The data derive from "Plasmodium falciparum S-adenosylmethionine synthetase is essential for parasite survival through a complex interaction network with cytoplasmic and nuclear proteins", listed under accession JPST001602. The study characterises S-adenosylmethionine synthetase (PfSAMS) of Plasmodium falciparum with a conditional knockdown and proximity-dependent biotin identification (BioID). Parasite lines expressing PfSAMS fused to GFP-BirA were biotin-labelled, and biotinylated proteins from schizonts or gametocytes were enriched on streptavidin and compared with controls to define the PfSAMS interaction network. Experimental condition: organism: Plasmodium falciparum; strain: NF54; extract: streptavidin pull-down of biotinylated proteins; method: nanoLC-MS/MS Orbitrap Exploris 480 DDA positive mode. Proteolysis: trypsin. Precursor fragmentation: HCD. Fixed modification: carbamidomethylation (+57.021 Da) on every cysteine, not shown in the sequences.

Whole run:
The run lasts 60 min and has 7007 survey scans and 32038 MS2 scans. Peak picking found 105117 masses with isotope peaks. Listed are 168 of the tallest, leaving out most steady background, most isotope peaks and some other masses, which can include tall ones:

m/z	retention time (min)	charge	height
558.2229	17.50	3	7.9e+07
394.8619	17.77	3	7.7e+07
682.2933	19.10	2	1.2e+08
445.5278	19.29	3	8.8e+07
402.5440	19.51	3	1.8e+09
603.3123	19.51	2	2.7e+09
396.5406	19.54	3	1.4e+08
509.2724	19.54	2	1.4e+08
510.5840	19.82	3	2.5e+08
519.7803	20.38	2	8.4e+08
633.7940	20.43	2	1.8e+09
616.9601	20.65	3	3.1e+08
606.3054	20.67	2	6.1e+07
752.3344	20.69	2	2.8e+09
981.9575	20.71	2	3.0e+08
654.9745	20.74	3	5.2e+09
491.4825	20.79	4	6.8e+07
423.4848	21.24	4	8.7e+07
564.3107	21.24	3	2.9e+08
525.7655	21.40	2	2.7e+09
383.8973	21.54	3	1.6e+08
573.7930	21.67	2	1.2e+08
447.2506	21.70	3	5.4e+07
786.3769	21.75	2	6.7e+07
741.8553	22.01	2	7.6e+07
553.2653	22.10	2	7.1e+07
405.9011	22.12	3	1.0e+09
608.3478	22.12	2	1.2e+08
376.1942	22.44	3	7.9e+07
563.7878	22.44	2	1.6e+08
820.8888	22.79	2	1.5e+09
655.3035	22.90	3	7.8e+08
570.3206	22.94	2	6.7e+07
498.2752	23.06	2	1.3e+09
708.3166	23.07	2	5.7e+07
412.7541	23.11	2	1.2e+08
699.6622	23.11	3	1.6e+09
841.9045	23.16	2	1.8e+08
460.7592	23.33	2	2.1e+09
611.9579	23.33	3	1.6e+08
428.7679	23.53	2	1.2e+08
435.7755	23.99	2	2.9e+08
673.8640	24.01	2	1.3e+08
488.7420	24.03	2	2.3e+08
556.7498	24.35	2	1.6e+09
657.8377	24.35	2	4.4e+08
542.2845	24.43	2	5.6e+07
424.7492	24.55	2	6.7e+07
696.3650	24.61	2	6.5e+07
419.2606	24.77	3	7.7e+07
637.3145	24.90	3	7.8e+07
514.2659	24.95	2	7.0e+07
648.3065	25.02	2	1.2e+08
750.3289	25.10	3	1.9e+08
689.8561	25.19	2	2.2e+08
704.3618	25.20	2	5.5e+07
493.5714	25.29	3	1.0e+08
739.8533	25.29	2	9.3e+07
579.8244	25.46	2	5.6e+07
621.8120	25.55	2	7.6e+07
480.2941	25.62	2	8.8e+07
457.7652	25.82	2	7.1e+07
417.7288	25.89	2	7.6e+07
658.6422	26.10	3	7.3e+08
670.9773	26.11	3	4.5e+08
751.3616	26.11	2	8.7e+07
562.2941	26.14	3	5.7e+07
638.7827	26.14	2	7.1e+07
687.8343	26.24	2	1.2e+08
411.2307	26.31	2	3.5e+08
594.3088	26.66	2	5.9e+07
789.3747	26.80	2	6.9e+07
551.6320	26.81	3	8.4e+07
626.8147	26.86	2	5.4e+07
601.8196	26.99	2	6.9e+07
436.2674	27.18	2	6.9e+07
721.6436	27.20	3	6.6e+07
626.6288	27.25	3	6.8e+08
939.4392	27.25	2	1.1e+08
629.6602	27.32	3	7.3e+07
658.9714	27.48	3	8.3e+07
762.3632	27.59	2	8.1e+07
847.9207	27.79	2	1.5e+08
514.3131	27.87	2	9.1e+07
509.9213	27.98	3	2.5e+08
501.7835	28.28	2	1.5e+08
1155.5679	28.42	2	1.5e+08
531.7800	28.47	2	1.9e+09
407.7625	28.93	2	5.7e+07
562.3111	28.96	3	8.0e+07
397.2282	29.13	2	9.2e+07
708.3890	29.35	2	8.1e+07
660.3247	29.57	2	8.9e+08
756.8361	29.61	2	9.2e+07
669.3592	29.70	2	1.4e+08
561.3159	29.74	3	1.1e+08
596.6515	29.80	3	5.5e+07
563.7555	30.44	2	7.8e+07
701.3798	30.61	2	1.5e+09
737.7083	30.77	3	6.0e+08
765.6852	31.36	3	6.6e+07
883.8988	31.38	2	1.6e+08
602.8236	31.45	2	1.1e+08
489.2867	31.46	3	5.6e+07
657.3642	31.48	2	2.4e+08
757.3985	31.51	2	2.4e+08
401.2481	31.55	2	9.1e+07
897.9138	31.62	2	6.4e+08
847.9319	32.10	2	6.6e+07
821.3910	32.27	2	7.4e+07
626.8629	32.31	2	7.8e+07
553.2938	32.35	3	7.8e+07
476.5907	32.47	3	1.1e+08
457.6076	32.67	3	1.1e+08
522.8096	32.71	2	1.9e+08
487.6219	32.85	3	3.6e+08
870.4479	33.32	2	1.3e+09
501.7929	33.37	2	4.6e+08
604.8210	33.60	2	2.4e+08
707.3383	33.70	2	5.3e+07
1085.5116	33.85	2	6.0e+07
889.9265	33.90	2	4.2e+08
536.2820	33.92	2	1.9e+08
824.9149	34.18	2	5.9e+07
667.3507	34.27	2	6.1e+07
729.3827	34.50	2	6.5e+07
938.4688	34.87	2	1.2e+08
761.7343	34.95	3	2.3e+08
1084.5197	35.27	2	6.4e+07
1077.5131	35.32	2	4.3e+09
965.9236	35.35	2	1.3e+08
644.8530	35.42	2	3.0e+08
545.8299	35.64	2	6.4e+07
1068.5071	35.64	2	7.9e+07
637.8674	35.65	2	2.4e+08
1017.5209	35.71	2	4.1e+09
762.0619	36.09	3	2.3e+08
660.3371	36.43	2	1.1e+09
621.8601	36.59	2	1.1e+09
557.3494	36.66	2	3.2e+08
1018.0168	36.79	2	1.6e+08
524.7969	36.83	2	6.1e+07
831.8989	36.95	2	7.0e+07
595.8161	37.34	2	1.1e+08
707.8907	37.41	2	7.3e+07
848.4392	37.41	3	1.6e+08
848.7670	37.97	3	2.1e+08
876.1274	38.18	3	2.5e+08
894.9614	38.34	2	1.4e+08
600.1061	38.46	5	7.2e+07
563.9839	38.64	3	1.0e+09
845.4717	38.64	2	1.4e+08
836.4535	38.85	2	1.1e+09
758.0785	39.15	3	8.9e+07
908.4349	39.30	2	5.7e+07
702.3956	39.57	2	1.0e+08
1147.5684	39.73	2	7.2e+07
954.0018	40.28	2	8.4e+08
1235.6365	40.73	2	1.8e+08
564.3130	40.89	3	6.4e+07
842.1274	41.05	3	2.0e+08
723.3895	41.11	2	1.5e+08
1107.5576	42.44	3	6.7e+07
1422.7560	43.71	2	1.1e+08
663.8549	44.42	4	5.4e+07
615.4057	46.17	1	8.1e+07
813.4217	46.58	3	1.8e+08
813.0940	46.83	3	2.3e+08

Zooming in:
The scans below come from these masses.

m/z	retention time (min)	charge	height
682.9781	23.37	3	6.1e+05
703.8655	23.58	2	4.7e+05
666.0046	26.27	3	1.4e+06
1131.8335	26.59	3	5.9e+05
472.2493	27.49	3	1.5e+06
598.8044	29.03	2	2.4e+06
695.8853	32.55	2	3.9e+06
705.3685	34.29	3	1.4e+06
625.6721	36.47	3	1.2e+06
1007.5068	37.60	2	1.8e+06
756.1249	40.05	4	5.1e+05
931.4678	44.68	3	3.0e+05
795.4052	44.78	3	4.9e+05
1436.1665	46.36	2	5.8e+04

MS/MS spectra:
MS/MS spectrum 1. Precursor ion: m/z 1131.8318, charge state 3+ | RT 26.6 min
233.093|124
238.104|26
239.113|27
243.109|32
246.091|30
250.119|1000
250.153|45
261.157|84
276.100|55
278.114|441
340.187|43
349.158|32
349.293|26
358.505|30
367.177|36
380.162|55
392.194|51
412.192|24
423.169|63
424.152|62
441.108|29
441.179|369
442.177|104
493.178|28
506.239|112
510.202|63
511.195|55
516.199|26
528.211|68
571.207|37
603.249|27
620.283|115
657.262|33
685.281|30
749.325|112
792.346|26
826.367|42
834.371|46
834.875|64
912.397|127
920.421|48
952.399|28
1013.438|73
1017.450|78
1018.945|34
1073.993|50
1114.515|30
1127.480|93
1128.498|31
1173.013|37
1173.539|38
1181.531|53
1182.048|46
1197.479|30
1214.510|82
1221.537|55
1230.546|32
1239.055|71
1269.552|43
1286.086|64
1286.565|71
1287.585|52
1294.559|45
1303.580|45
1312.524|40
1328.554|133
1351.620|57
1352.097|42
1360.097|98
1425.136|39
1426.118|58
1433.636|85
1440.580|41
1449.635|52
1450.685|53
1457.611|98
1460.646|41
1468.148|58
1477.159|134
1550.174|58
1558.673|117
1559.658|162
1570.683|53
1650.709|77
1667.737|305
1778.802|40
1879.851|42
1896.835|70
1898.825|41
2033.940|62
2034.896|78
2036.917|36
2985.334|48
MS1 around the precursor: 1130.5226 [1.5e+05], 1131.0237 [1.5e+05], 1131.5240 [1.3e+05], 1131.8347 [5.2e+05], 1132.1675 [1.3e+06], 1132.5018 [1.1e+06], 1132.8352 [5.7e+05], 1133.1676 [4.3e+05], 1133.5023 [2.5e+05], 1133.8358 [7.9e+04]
Top candidate: NYYSFNQDTNIHTQPLENSNTYENNMNK (prob. 99%)
Fragment ions:
mz,ion
261.16,y2
392.19,y3
506.24,y4
620.28,y5
749.33,y6
912.40,y7
1013.44,y8
1127.48,y9
1214.51,y10
1328.55,y11
1457.61,y12
1570.68,y13
1667.74,y14
834.37,y14^2
1896.84,y16
1017.45,y17^2
1073.99,y18^2
1181.53,y20^2
1239.06,y21^2
1360.10,y23^2
1433.64,y24^2
1477.16,y25^2
1558.67,y26^2
278.11,b2
441.18,b3
528.21,b4
603.25,y5-17
1197.48,y10-17
1440.58,y12-17
1650.71,y14-17
1173.01,y20-17^2
1230.55,y21-17^2
1294.56,y22-17^2
1425.14,y24-17^2
1468.15,y25-18^2
1550.17,y26-17^2
423.17,b3-18
424.15,b3-17
510.20,b4-18
657.26,b5-18
250.12,a2
239.11,internal HT
243.11,internal NQ
246.09,internal NM
340.19,internal PLE
834.88,y14^2 iso1

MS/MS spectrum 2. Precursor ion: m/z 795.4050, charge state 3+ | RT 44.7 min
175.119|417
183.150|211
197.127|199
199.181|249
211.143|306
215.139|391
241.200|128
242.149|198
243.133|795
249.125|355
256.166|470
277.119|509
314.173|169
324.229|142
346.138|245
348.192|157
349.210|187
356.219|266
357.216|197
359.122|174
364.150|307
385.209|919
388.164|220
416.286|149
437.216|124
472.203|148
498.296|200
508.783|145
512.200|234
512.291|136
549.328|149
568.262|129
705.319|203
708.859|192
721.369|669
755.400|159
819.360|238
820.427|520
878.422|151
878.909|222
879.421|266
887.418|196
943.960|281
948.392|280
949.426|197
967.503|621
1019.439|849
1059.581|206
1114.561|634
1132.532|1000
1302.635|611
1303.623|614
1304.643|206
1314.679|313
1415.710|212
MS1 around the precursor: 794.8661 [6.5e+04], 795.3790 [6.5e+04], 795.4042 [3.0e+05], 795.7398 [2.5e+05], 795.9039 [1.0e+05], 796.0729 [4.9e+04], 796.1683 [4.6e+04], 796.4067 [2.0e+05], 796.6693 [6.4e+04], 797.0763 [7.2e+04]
Top candidate: AALEIIQDDLGILAENHMFDR (prob. 99%)
Fragment ions:
mz,ion
175.12,y1
437.22,y3
568.26,y4
705.32,y5
819.36,y6
948.39,y7
1019.44,y8
1132.53,y9
1302.64,y11
1415.71,y12
887.42,y15^2
943.96,y16^2
256.17,b3
385.21,b4
498.30,b5
878.42,y15-18^2
878.91,y15-17^2
357.22,a4
314.17,internal ALE
356.22,internal LEI
359.12,internal QDD
472.20,internal IQDD

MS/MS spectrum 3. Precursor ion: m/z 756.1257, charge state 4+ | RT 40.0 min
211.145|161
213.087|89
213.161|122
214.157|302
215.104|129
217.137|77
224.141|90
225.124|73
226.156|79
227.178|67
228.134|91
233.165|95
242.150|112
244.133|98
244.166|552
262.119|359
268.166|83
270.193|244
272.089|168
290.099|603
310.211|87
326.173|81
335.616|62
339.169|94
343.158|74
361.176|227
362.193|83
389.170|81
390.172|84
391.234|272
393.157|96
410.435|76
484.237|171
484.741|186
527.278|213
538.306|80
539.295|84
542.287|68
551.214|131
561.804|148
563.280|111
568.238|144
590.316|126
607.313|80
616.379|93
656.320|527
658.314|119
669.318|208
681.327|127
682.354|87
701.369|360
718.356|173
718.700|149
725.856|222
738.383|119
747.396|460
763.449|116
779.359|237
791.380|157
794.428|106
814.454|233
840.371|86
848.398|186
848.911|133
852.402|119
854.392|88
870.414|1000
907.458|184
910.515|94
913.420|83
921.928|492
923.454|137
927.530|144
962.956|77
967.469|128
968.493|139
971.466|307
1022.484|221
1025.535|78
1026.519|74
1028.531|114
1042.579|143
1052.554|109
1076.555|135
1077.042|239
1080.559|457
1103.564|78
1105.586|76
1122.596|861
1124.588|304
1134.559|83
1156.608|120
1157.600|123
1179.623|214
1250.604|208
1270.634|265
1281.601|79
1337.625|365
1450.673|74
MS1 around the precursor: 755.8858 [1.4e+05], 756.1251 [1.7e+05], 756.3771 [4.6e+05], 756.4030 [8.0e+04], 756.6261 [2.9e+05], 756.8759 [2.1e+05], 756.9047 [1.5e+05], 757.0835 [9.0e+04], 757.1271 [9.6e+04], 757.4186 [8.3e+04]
Top candidate: RLPCEVDPLVFNMISDIDKSENSTNK (prob. 99%)
Fragment ions:
mz,ion
225.12,y4^2
563.28,y5
779.36,y7
907.46,y8
1022.48,y9
1250.60,y11
1337.63,y12
669.32,y12^2
725.86,y13^2
791.38,y14^2
848.40,y15^2
921.93,y16^2
971.47,y17^2
270.19,b2
527.28,b4
656.32,b5
870.41,b7
967.47,b8
484.24,b8^2
1080.56,b9
1179.62,b10
590.32,b10^2
244.13,y2-17
913.42,y16-17^2
962.96,y17-17^2
852.40,b7-18
1052.55,a9
326.17,internal DPL
484.74,b8^2 iso1

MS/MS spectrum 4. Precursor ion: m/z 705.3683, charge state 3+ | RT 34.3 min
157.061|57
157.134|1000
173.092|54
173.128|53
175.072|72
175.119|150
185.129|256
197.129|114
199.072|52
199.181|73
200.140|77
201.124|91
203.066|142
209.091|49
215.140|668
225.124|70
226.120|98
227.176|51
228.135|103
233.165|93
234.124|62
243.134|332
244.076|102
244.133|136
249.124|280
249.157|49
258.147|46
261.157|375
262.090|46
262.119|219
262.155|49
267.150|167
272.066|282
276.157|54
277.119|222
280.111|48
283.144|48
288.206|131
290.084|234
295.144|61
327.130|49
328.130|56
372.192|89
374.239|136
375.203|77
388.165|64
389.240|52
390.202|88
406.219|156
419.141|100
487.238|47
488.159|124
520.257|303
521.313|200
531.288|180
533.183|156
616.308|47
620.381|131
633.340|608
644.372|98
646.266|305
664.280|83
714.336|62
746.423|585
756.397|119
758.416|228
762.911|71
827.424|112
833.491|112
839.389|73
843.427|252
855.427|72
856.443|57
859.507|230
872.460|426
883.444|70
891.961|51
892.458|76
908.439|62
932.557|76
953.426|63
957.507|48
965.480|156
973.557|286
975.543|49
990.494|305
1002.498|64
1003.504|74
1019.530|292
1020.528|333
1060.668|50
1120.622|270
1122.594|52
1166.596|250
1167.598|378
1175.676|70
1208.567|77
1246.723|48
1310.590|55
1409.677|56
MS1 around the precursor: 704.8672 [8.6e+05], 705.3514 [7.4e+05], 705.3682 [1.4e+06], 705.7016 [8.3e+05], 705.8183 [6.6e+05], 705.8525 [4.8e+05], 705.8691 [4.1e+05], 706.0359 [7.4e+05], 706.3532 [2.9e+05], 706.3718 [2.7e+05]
Top candidate: AIFEEDYADKVNVVFINK (prob. 99%)
Fragment ions:
mz,ion
261.16,y2
374.24,y3
521.31,y4
620.38,y5
833.49,y7
932.56,y8
1060.67,y9
1175.68,y10
1246.72,y11
762.91,y13^2
827.42,y14^2
891.96,y15^2
965.48,y16^2
185.13,b2
244.13,y2-17
883.44,y15-17^2
157.13,a2
375.20,internal FIN
892.46,y15^2 iso1
Probable co-eluting peptide: EIFFNNINELR (2+), giving y1 175.12, b2 243.13, y2 288.21, b3 390.20, y4 531.29, y5 644.37, y6 758.42, y7 872.46, y8 1019.53, y9 1166.60

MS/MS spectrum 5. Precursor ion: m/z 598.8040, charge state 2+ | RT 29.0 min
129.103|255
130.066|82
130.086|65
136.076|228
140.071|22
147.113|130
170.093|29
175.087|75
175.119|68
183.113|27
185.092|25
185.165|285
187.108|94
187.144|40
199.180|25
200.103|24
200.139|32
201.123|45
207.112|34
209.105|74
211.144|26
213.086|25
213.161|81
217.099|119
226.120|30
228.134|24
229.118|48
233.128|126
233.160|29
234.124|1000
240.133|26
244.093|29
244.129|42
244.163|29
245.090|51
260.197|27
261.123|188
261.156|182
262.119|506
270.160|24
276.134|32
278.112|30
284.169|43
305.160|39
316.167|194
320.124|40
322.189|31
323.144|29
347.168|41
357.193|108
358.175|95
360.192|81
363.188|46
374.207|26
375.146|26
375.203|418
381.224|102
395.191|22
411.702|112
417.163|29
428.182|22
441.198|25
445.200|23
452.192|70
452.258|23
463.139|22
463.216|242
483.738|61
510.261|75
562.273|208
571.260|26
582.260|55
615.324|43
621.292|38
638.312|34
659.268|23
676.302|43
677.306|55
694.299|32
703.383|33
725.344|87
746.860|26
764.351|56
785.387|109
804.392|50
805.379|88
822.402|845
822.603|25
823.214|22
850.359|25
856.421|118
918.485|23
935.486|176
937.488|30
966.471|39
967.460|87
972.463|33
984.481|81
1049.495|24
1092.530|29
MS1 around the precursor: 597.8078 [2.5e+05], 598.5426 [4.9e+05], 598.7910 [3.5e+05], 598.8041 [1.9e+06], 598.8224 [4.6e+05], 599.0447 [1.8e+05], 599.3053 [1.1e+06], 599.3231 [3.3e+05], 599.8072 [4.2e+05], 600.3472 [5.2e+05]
Top candidate: NFLPYVSDNK (prob. 99%)
Fragment ions:
mz,ion
147.11,y1
261.16,y2
463.22,y4
725.34,y6
822.40,y7
411.70,y7^2
935.49,y8
262.12,b2
375.20,b3
129.10,y1-18
130.09,y1-17
244.13,y2-17
445.20,y4-18
805.38,y7-17
245.09,b2-17
357.19,b3-18
358.18,b3-17
804.39,b7-17
234.12,a2
187.11,internal VS
211.14,internal LP
233.13,internal PY-28
261.12,internal PY
360.19,internal PYV
374.21,internal LPY
136.08,imm Y

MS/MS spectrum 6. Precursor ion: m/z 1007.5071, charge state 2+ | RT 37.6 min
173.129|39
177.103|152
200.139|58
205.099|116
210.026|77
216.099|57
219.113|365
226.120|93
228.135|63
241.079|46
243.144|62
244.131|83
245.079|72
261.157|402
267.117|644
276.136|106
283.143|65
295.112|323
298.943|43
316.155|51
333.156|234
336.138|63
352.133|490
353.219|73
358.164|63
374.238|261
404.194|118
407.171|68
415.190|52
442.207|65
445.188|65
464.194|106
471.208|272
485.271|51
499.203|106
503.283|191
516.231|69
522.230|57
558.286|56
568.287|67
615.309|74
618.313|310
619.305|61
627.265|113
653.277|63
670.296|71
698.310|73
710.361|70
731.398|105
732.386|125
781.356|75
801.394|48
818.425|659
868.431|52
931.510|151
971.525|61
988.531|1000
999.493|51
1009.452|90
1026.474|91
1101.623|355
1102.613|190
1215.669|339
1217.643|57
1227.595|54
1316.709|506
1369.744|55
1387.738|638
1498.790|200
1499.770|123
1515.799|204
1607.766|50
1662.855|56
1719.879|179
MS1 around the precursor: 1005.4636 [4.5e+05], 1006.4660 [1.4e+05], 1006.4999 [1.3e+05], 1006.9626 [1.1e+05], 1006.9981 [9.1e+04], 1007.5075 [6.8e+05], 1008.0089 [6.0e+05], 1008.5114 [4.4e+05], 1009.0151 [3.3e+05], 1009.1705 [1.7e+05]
Top candidate: YMGFQATNLGISIDEINK (prob. 99%)
Fragment ions:
mz,ion
261.16,y2
374.24,y3
503.28,y4
618.31,y5
731.40,y6
818.43,y7
931.51,y8
988.53,y9
1101.62,y10
1215.67,y11
1316.71,y12
1387.74,y13
1515.80,y14
1662.86,y15
1719.88,y16
295.11,b2
352.13,b3
499.20,b4
627.27,b5
698.31,b6
1026.47,b9
243.14,y2-18
244.13,y2-17
485.27,y4-18
801.39,y7-17
1369.74,y13-18
1498.79,y14-17
1009.45,b9-17
267.12,a2
471.21,a4
177.10,internal GF-28
200.14,internal NL-28
205.10,internal GF
216.10,internal TN
228.14,internal NL
245.08,internal DE
276.14,internal FQ
333.16,internal GFQ
336.14,internal MGF
358.16,internal IDE
404.19,internal GFQA

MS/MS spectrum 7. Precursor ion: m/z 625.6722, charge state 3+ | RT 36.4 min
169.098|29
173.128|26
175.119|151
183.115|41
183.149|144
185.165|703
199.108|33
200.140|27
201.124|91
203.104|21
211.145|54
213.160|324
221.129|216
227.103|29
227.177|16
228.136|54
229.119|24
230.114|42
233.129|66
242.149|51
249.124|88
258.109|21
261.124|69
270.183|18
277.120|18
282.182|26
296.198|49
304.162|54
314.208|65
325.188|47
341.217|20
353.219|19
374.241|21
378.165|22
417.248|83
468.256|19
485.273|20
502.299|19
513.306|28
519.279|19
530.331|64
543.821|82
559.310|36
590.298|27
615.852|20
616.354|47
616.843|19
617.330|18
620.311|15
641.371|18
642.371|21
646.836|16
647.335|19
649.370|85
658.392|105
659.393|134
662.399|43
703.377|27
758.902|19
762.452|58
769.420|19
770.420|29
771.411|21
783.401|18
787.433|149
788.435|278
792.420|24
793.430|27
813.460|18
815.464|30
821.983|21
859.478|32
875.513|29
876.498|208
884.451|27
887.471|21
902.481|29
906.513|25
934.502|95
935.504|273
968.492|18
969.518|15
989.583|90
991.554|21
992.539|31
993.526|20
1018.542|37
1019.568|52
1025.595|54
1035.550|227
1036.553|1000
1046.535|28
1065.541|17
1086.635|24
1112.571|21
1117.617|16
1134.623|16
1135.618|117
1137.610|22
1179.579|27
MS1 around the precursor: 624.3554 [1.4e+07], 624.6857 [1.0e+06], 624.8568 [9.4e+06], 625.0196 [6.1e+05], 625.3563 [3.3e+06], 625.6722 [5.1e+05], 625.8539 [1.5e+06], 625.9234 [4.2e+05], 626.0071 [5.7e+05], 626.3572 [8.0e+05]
Top candidate: EVIQILNYIEENNKR (prob. 90%)
Fragment ions:
mz,ion
175.12,y1
902.48,y7
1065.54,y8
1179.58,y9
590.30,y9^2
646.84,y10^2
703.38,y11^2
229.12,b2
1086.64,b9
884.45,y7-18
758.90,y12-17^2
201.12,a2
314.21,a3
647.34,y10^2 iso1
Probable co-eluting peptide: IVTFEQILER (2+), giving b2 213.16, y2 304.16, y3 417.25, y4 530.33, y5 658.39, y6 787.43, y7 934.50, y8 1035.55, y9 1134.62

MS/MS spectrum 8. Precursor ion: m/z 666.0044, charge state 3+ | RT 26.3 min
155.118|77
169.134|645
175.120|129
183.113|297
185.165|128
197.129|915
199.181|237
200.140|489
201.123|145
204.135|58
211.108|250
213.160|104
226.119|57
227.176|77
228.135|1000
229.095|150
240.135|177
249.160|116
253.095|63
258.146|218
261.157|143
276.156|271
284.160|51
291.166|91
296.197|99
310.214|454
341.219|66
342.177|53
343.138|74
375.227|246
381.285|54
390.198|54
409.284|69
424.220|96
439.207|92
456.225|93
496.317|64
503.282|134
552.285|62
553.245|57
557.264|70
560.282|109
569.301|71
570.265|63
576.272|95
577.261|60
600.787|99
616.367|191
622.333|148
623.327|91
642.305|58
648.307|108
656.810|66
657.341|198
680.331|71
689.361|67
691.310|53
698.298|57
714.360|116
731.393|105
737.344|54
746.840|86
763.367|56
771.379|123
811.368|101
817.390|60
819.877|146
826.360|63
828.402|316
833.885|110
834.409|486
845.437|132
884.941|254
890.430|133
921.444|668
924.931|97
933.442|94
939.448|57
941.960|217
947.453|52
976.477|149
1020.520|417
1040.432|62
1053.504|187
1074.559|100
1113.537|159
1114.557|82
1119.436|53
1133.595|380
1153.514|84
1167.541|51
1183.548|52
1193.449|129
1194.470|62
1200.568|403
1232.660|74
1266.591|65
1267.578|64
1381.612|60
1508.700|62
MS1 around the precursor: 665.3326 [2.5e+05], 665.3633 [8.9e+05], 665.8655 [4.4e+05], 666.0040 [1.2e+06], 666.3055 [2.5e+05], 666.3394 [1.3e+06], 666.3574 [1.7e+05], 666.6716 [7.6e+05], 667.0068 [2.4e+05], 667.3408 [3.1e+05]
Top candidate: ININNNISHMNDIQVEK (prob. 99%)
Fragment ions:
mz,ion
276.16,y2
375.23,y3
503.28,y4
616.37,y5
731.39,y6
845.44,y7
976.48,y8
1113.54,y9
557.26,y9^2
1200.57,y10
600.79,y10^2
714.36,y12^2
771.38,y13^2
828.40,y14^2
884.94,y15^2
941.96,y16^2
228.14,b2
341.22,b3
569.30,b5
1020.52,b9
258.15,y2-18
1183.55,y10-17
819.88,y14-17^2
933.44,y16-17^2
211.11,b2-17
552.29,b5-17
200.14,a2
342.18,internal NIN
343.14,internal NNN

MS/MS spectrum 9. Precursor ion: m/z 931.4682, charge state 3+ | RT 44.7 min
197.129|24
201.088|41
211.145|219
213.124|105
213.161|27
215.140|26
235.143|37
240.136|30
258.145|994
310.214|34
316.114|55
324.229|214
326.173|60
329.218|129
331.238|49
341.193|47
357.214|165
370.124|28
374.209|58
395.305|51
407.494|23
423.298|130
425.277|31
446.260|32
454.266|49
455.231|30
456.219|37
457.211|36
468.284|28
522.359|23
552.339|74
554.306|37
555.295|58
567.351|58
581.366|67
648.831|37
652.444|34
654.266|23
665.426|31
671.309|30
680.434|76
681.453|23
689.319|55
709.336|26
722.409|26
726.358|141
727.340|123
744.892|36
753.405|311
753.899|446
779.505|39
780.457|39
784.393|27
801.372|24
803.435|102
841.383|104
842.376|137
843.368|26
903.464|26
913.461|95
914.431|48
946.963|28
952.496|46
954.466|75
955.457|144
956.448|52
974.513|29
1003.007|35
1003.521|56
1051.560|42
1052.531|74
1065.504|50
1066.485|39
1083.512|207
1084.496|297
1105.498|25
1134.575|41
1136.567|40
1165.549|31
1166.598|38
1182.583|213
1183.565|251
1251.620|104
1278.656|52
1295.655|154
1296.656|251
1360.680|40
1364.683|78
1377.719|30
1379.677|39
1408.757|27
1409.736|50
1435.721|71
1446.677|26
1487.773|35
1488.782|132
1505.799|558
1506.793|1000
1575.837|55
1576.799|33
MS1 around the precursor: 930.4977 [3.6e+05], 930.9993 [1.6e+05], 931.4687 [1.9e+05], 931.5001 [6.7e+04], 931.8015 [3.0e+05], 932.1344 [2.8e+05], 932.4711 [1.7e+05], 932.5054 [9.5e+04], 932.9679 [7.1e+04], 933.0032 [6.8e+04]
Top candidate: AEDPLYVLDNNLAIDYNHYLDAIK (prob. 90%)
Fragment ions:
mz,ion
331.24,y3
446.26,y4
722.41,y6
1136.57,y9
1251.62,y10
1364.68,y11
1435.72,y12
1003.01,y17^2
1052.53,y18^2
1296.66,y22^2
201.09,b2
316.11,b3
689.32,b6
671.31,b6-18
1165.55,b20-17^2

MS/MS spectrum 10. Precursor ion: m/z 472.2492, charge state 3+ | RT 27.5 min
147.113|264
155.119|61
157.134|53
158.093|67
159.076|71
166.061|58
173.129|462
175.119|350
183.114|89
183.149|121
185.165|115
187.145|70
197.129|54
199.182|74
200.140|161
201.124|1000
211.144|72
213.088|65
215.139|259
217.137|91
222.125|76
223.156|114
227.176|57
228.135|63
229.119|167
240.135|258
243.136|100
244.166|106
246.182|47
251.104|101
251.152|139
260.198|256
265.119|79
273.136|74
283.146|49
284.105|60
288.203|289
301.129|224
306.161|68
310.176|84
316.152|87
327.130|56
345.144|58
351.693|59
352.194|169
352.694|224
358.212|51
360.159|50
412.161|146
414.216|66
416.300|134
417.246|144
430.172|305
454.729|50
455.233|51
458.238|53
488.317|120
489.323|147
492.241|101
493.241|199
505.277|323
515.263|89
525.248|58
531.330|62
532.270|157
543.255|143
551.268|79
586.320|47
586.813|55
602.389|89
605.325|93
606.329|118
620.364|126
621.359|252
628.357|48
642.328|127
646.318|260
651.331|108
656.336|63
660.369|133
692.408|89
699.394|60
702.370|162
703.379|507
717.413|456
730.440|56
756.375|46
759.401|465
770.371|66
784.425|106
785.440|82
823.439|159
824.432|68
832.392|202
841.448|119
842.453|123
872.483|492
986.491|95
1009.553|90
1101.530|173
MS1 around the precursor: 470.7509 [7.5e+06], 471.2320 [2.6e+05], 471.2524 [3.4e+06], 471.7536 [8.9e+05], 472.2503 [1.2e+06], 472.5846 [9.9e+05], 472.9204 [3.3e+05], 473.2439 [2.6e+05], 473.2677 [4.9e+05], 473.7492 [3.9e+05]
Top candidate: IEYHLLNDEIR (prob. 99%)
Fragment ions:
mz,ion
175.12,y1
288.20,y2
417.25,y3
532.27,y4
646.32,y5
759.40,y6
872.48,y7
1009.55,y8
505.28,y8^2
586.81,y9^2
651.33,y10^2
243.14,b2
543.26,b4
656.34,b5
158.09,y1-17
642.33,y10-18^2
525.25,b4-18
215.14,a2
515.26,a4
412.16,internal EYH-18
414.22,internal YHL
430.17,internal EYH

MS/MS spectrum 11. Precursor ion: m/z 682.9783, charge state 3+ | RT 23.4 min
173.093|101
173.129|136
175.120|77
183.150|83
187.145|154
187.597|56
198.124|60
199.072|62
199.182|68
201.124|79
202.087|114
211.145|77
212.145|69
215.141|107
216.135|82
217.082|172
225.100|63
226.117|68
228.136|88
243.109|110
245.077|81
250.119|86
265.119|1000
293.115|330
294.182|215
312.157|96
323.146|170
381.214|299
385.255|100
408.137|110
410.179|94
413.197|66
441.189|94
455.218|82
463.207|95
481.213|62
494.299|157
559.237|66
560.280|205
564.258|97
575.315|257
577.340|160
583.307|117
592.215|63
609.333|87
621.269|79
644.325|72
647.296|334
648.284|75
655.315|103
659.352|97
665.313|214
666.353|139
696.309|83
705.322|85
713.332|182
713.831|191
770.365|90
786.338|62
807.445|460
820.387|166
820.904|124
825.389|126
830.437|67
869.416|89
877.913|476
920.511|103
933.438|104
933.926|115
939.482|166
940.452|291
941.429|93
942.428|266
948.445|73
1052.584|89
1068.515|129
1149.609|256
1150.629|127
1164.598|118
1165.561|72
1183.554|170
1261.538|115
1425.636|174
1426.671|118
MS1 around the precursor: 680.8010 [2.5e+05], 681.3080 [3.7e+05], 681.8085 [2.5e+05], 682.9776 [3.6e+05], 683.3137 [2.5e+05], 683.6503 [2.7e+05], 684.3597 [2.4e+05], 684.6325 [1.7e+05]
Top candidate: YEDTINQDKDTDDISFK (prob. 99%)
Fragment ions:
mz,ion
294.18,y2
381.21,y3
494.30,y4
609.33,y5
825.39,y7
413.20,y7^2
1068.52,y9
1183.55,y10
1425.64,y12
713.33,y12^2
820.39,y14^2
877.91,y15^2
942.43,y16^2
293.12,b2
408.14,b3
647.30,y11-18^2
933.44,y16-18^2
933.93,y16-17^2
265.12,a2
713.83,y12^2 iso1

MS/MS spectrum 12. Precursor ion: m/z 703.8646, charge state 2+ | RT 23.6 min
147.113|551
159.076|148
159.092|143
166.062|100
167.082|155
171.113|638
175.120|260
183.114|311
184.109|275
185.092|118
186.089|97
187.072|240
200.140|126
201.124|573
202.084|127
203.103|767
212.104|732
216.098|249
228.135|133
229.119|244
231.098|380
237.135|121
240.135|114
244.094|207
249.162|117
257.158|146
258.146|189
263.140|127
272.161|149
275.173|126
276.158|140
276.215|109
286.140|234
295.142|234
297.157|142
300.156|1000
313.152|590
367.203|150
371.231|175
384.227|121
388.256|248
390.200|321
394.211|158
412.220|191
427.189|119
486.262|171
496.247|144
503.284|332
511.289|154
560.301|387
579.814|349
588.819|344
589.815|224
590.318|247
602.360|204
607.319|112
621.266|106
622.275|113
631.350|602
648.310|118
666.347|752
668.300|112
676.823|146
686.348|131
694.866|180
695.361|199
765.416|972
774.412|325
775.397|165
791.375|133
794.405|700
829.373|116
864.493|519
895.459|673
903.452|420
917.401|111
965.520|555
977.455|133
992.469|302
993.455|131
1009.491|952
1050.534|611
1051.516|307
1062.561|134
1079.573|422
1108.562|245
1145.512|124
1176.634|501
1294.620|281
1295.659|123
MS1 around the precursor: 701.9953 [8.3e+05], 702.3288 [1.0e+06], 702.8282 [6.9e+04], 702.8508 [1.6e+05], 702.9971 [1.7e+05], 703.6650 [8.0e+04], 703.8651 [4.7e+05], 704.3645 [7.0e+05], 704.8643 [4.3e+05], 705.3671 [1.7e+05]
Top candidate: TEPNTVVYINEK (prob. 99%)
Fragment ions:
mz,ion
147.11,y1
276.16,y2
390.20,y3
503.28,y4
666.35,y5
765.42,y6
864.49,y7
1079.57,y9
1176.63,y10
588.82,y10^2
231.10,b2
258.15,y2-18
486.26,y4-17
579.81,y10-18^2
203.10,a2
300.16,a3
295.14,internal PNT-18
313.15,internal PNT
412.22,internal PNTV
511.29,internal PNTVV

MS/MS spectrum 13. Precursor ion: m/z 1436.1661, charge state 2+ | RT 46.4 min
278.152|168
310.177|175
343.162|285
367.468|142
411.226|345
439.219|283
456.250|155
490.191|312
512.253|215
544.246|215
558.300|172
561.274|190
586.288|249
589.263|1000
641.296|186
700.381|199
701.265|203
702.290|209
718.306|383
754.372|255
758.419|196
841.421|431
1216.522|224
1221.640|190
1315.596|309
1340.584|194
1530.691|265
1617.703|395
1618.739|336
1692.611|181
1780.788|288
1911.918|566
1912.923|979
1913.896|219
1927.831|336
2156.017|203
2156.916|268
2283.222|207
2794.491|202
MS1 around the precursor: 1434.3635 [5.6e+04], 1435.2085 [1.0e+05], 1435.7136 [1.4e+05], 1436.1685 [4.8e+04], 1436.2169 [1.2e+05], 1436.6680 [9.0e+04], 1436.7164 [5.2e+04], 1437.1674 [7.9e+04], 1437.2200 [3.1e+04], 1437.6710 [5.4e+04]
Top candidate: QVDLFLNNFYSSQVEDMSLESFMK (prob. 99%)
Fragment ions:
mz,ion
278.15,y2
512.25,y4
641.30,y5
754.37,y6
841.42,y7
1216.52,y10
1315.60,y11
1530.69,y13
1617.70,y14
1780.79,y15
1927.83,y16
343.16,b3
456.25,b4
439.22,b4-17
586.29,b5-17

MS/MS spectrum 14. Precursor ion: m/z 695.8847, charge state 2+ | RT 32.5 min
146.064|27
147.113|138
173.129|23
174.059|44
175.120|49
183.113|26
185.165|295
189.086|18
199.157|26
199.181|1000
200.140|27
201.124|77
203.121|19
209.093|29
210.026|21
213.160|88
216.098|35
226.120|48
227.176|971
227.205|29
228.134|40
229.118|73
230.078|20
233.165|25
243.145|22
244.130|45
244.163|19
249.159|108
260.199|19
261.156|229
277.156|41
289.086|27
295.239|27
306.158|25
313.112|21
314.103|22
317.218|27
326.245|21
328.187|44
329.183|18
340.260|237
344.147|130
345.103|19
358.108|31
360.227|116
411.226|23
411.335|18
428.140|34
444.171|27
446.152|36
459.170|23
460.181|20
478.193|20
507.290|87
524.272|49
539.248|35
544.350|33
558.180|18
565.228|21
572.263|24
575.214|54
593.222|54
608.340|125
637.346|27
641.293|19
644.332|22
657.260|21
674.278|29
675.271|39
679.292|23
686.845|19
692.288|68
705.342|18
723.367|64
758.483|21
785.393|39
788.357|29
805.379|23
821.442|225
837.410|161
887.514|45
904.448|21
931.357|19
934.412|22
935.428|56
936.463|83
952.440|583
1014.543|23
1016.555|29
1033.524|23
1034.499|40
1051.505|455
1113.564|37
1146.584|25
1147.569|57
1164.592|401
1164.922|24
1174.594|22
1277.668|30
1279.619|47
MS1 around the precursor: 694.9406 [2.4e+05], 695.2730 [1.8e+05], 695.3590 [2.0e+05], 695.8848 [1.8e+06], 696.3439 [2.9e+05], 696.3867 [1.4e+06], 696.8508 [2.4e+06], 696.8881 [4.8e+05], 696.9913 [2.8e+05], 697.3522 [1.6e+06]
Top candidate: LLLVDNDTFVNK (prob. 99%)
Fragment ions:
mz,ion
147.11,y1
261.16,y2
360.23,y3
507.29,y4
608.34,y5
723.37,y6
837.41,y7
952.44,y8
1051.51,y9
1164.59,y10
1277.67,y11
227.18,b2
340.26,b3
243.15,y2-18
244.13,y2-17
1146.58,y10-18
1147.57,y10-17
199.18,a2
185.17,internal LV-28
213.16,internal LV
230.08,internal DN
326.25,internal LLV
328.19,internal LVD
345.10,internal DND
444.17,internal VDND
446.15,internal DNDT
478.19,internal NDTF

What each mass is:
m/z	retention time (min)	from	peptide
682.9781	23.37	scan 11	YEDTINQDKDTDDISFK
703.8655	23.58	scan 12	TEPNTVVYINEK
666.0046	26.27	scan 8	ININNNISHMNDIQVEK
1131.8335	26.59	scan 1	NYYSFNQDTNIHTQPLENSNTYENNMNK
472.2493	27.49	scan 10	IEYHLLNDEIR
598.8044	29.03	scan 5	NFLPYVSDNK
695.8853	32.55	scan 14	LLLVDNDTFVNK
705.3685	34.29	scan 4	AIFEEDYADKVNVVFINK
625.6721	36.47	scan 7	EVIQILNYIEENNKR
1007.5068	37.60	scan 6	YMGFQATNLGISIDEINK
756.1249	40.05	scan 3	RLPCEVDPLVFNMISDIDKSENSTNK
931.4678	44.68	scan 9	AEDPLYVLDNNLAIDYNHYLDAIK
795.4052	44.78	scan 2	AALEIIQDDLGILAENHMFDR
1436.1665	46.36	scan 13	QVDLFLNNFYSSQVEDMSLESFMK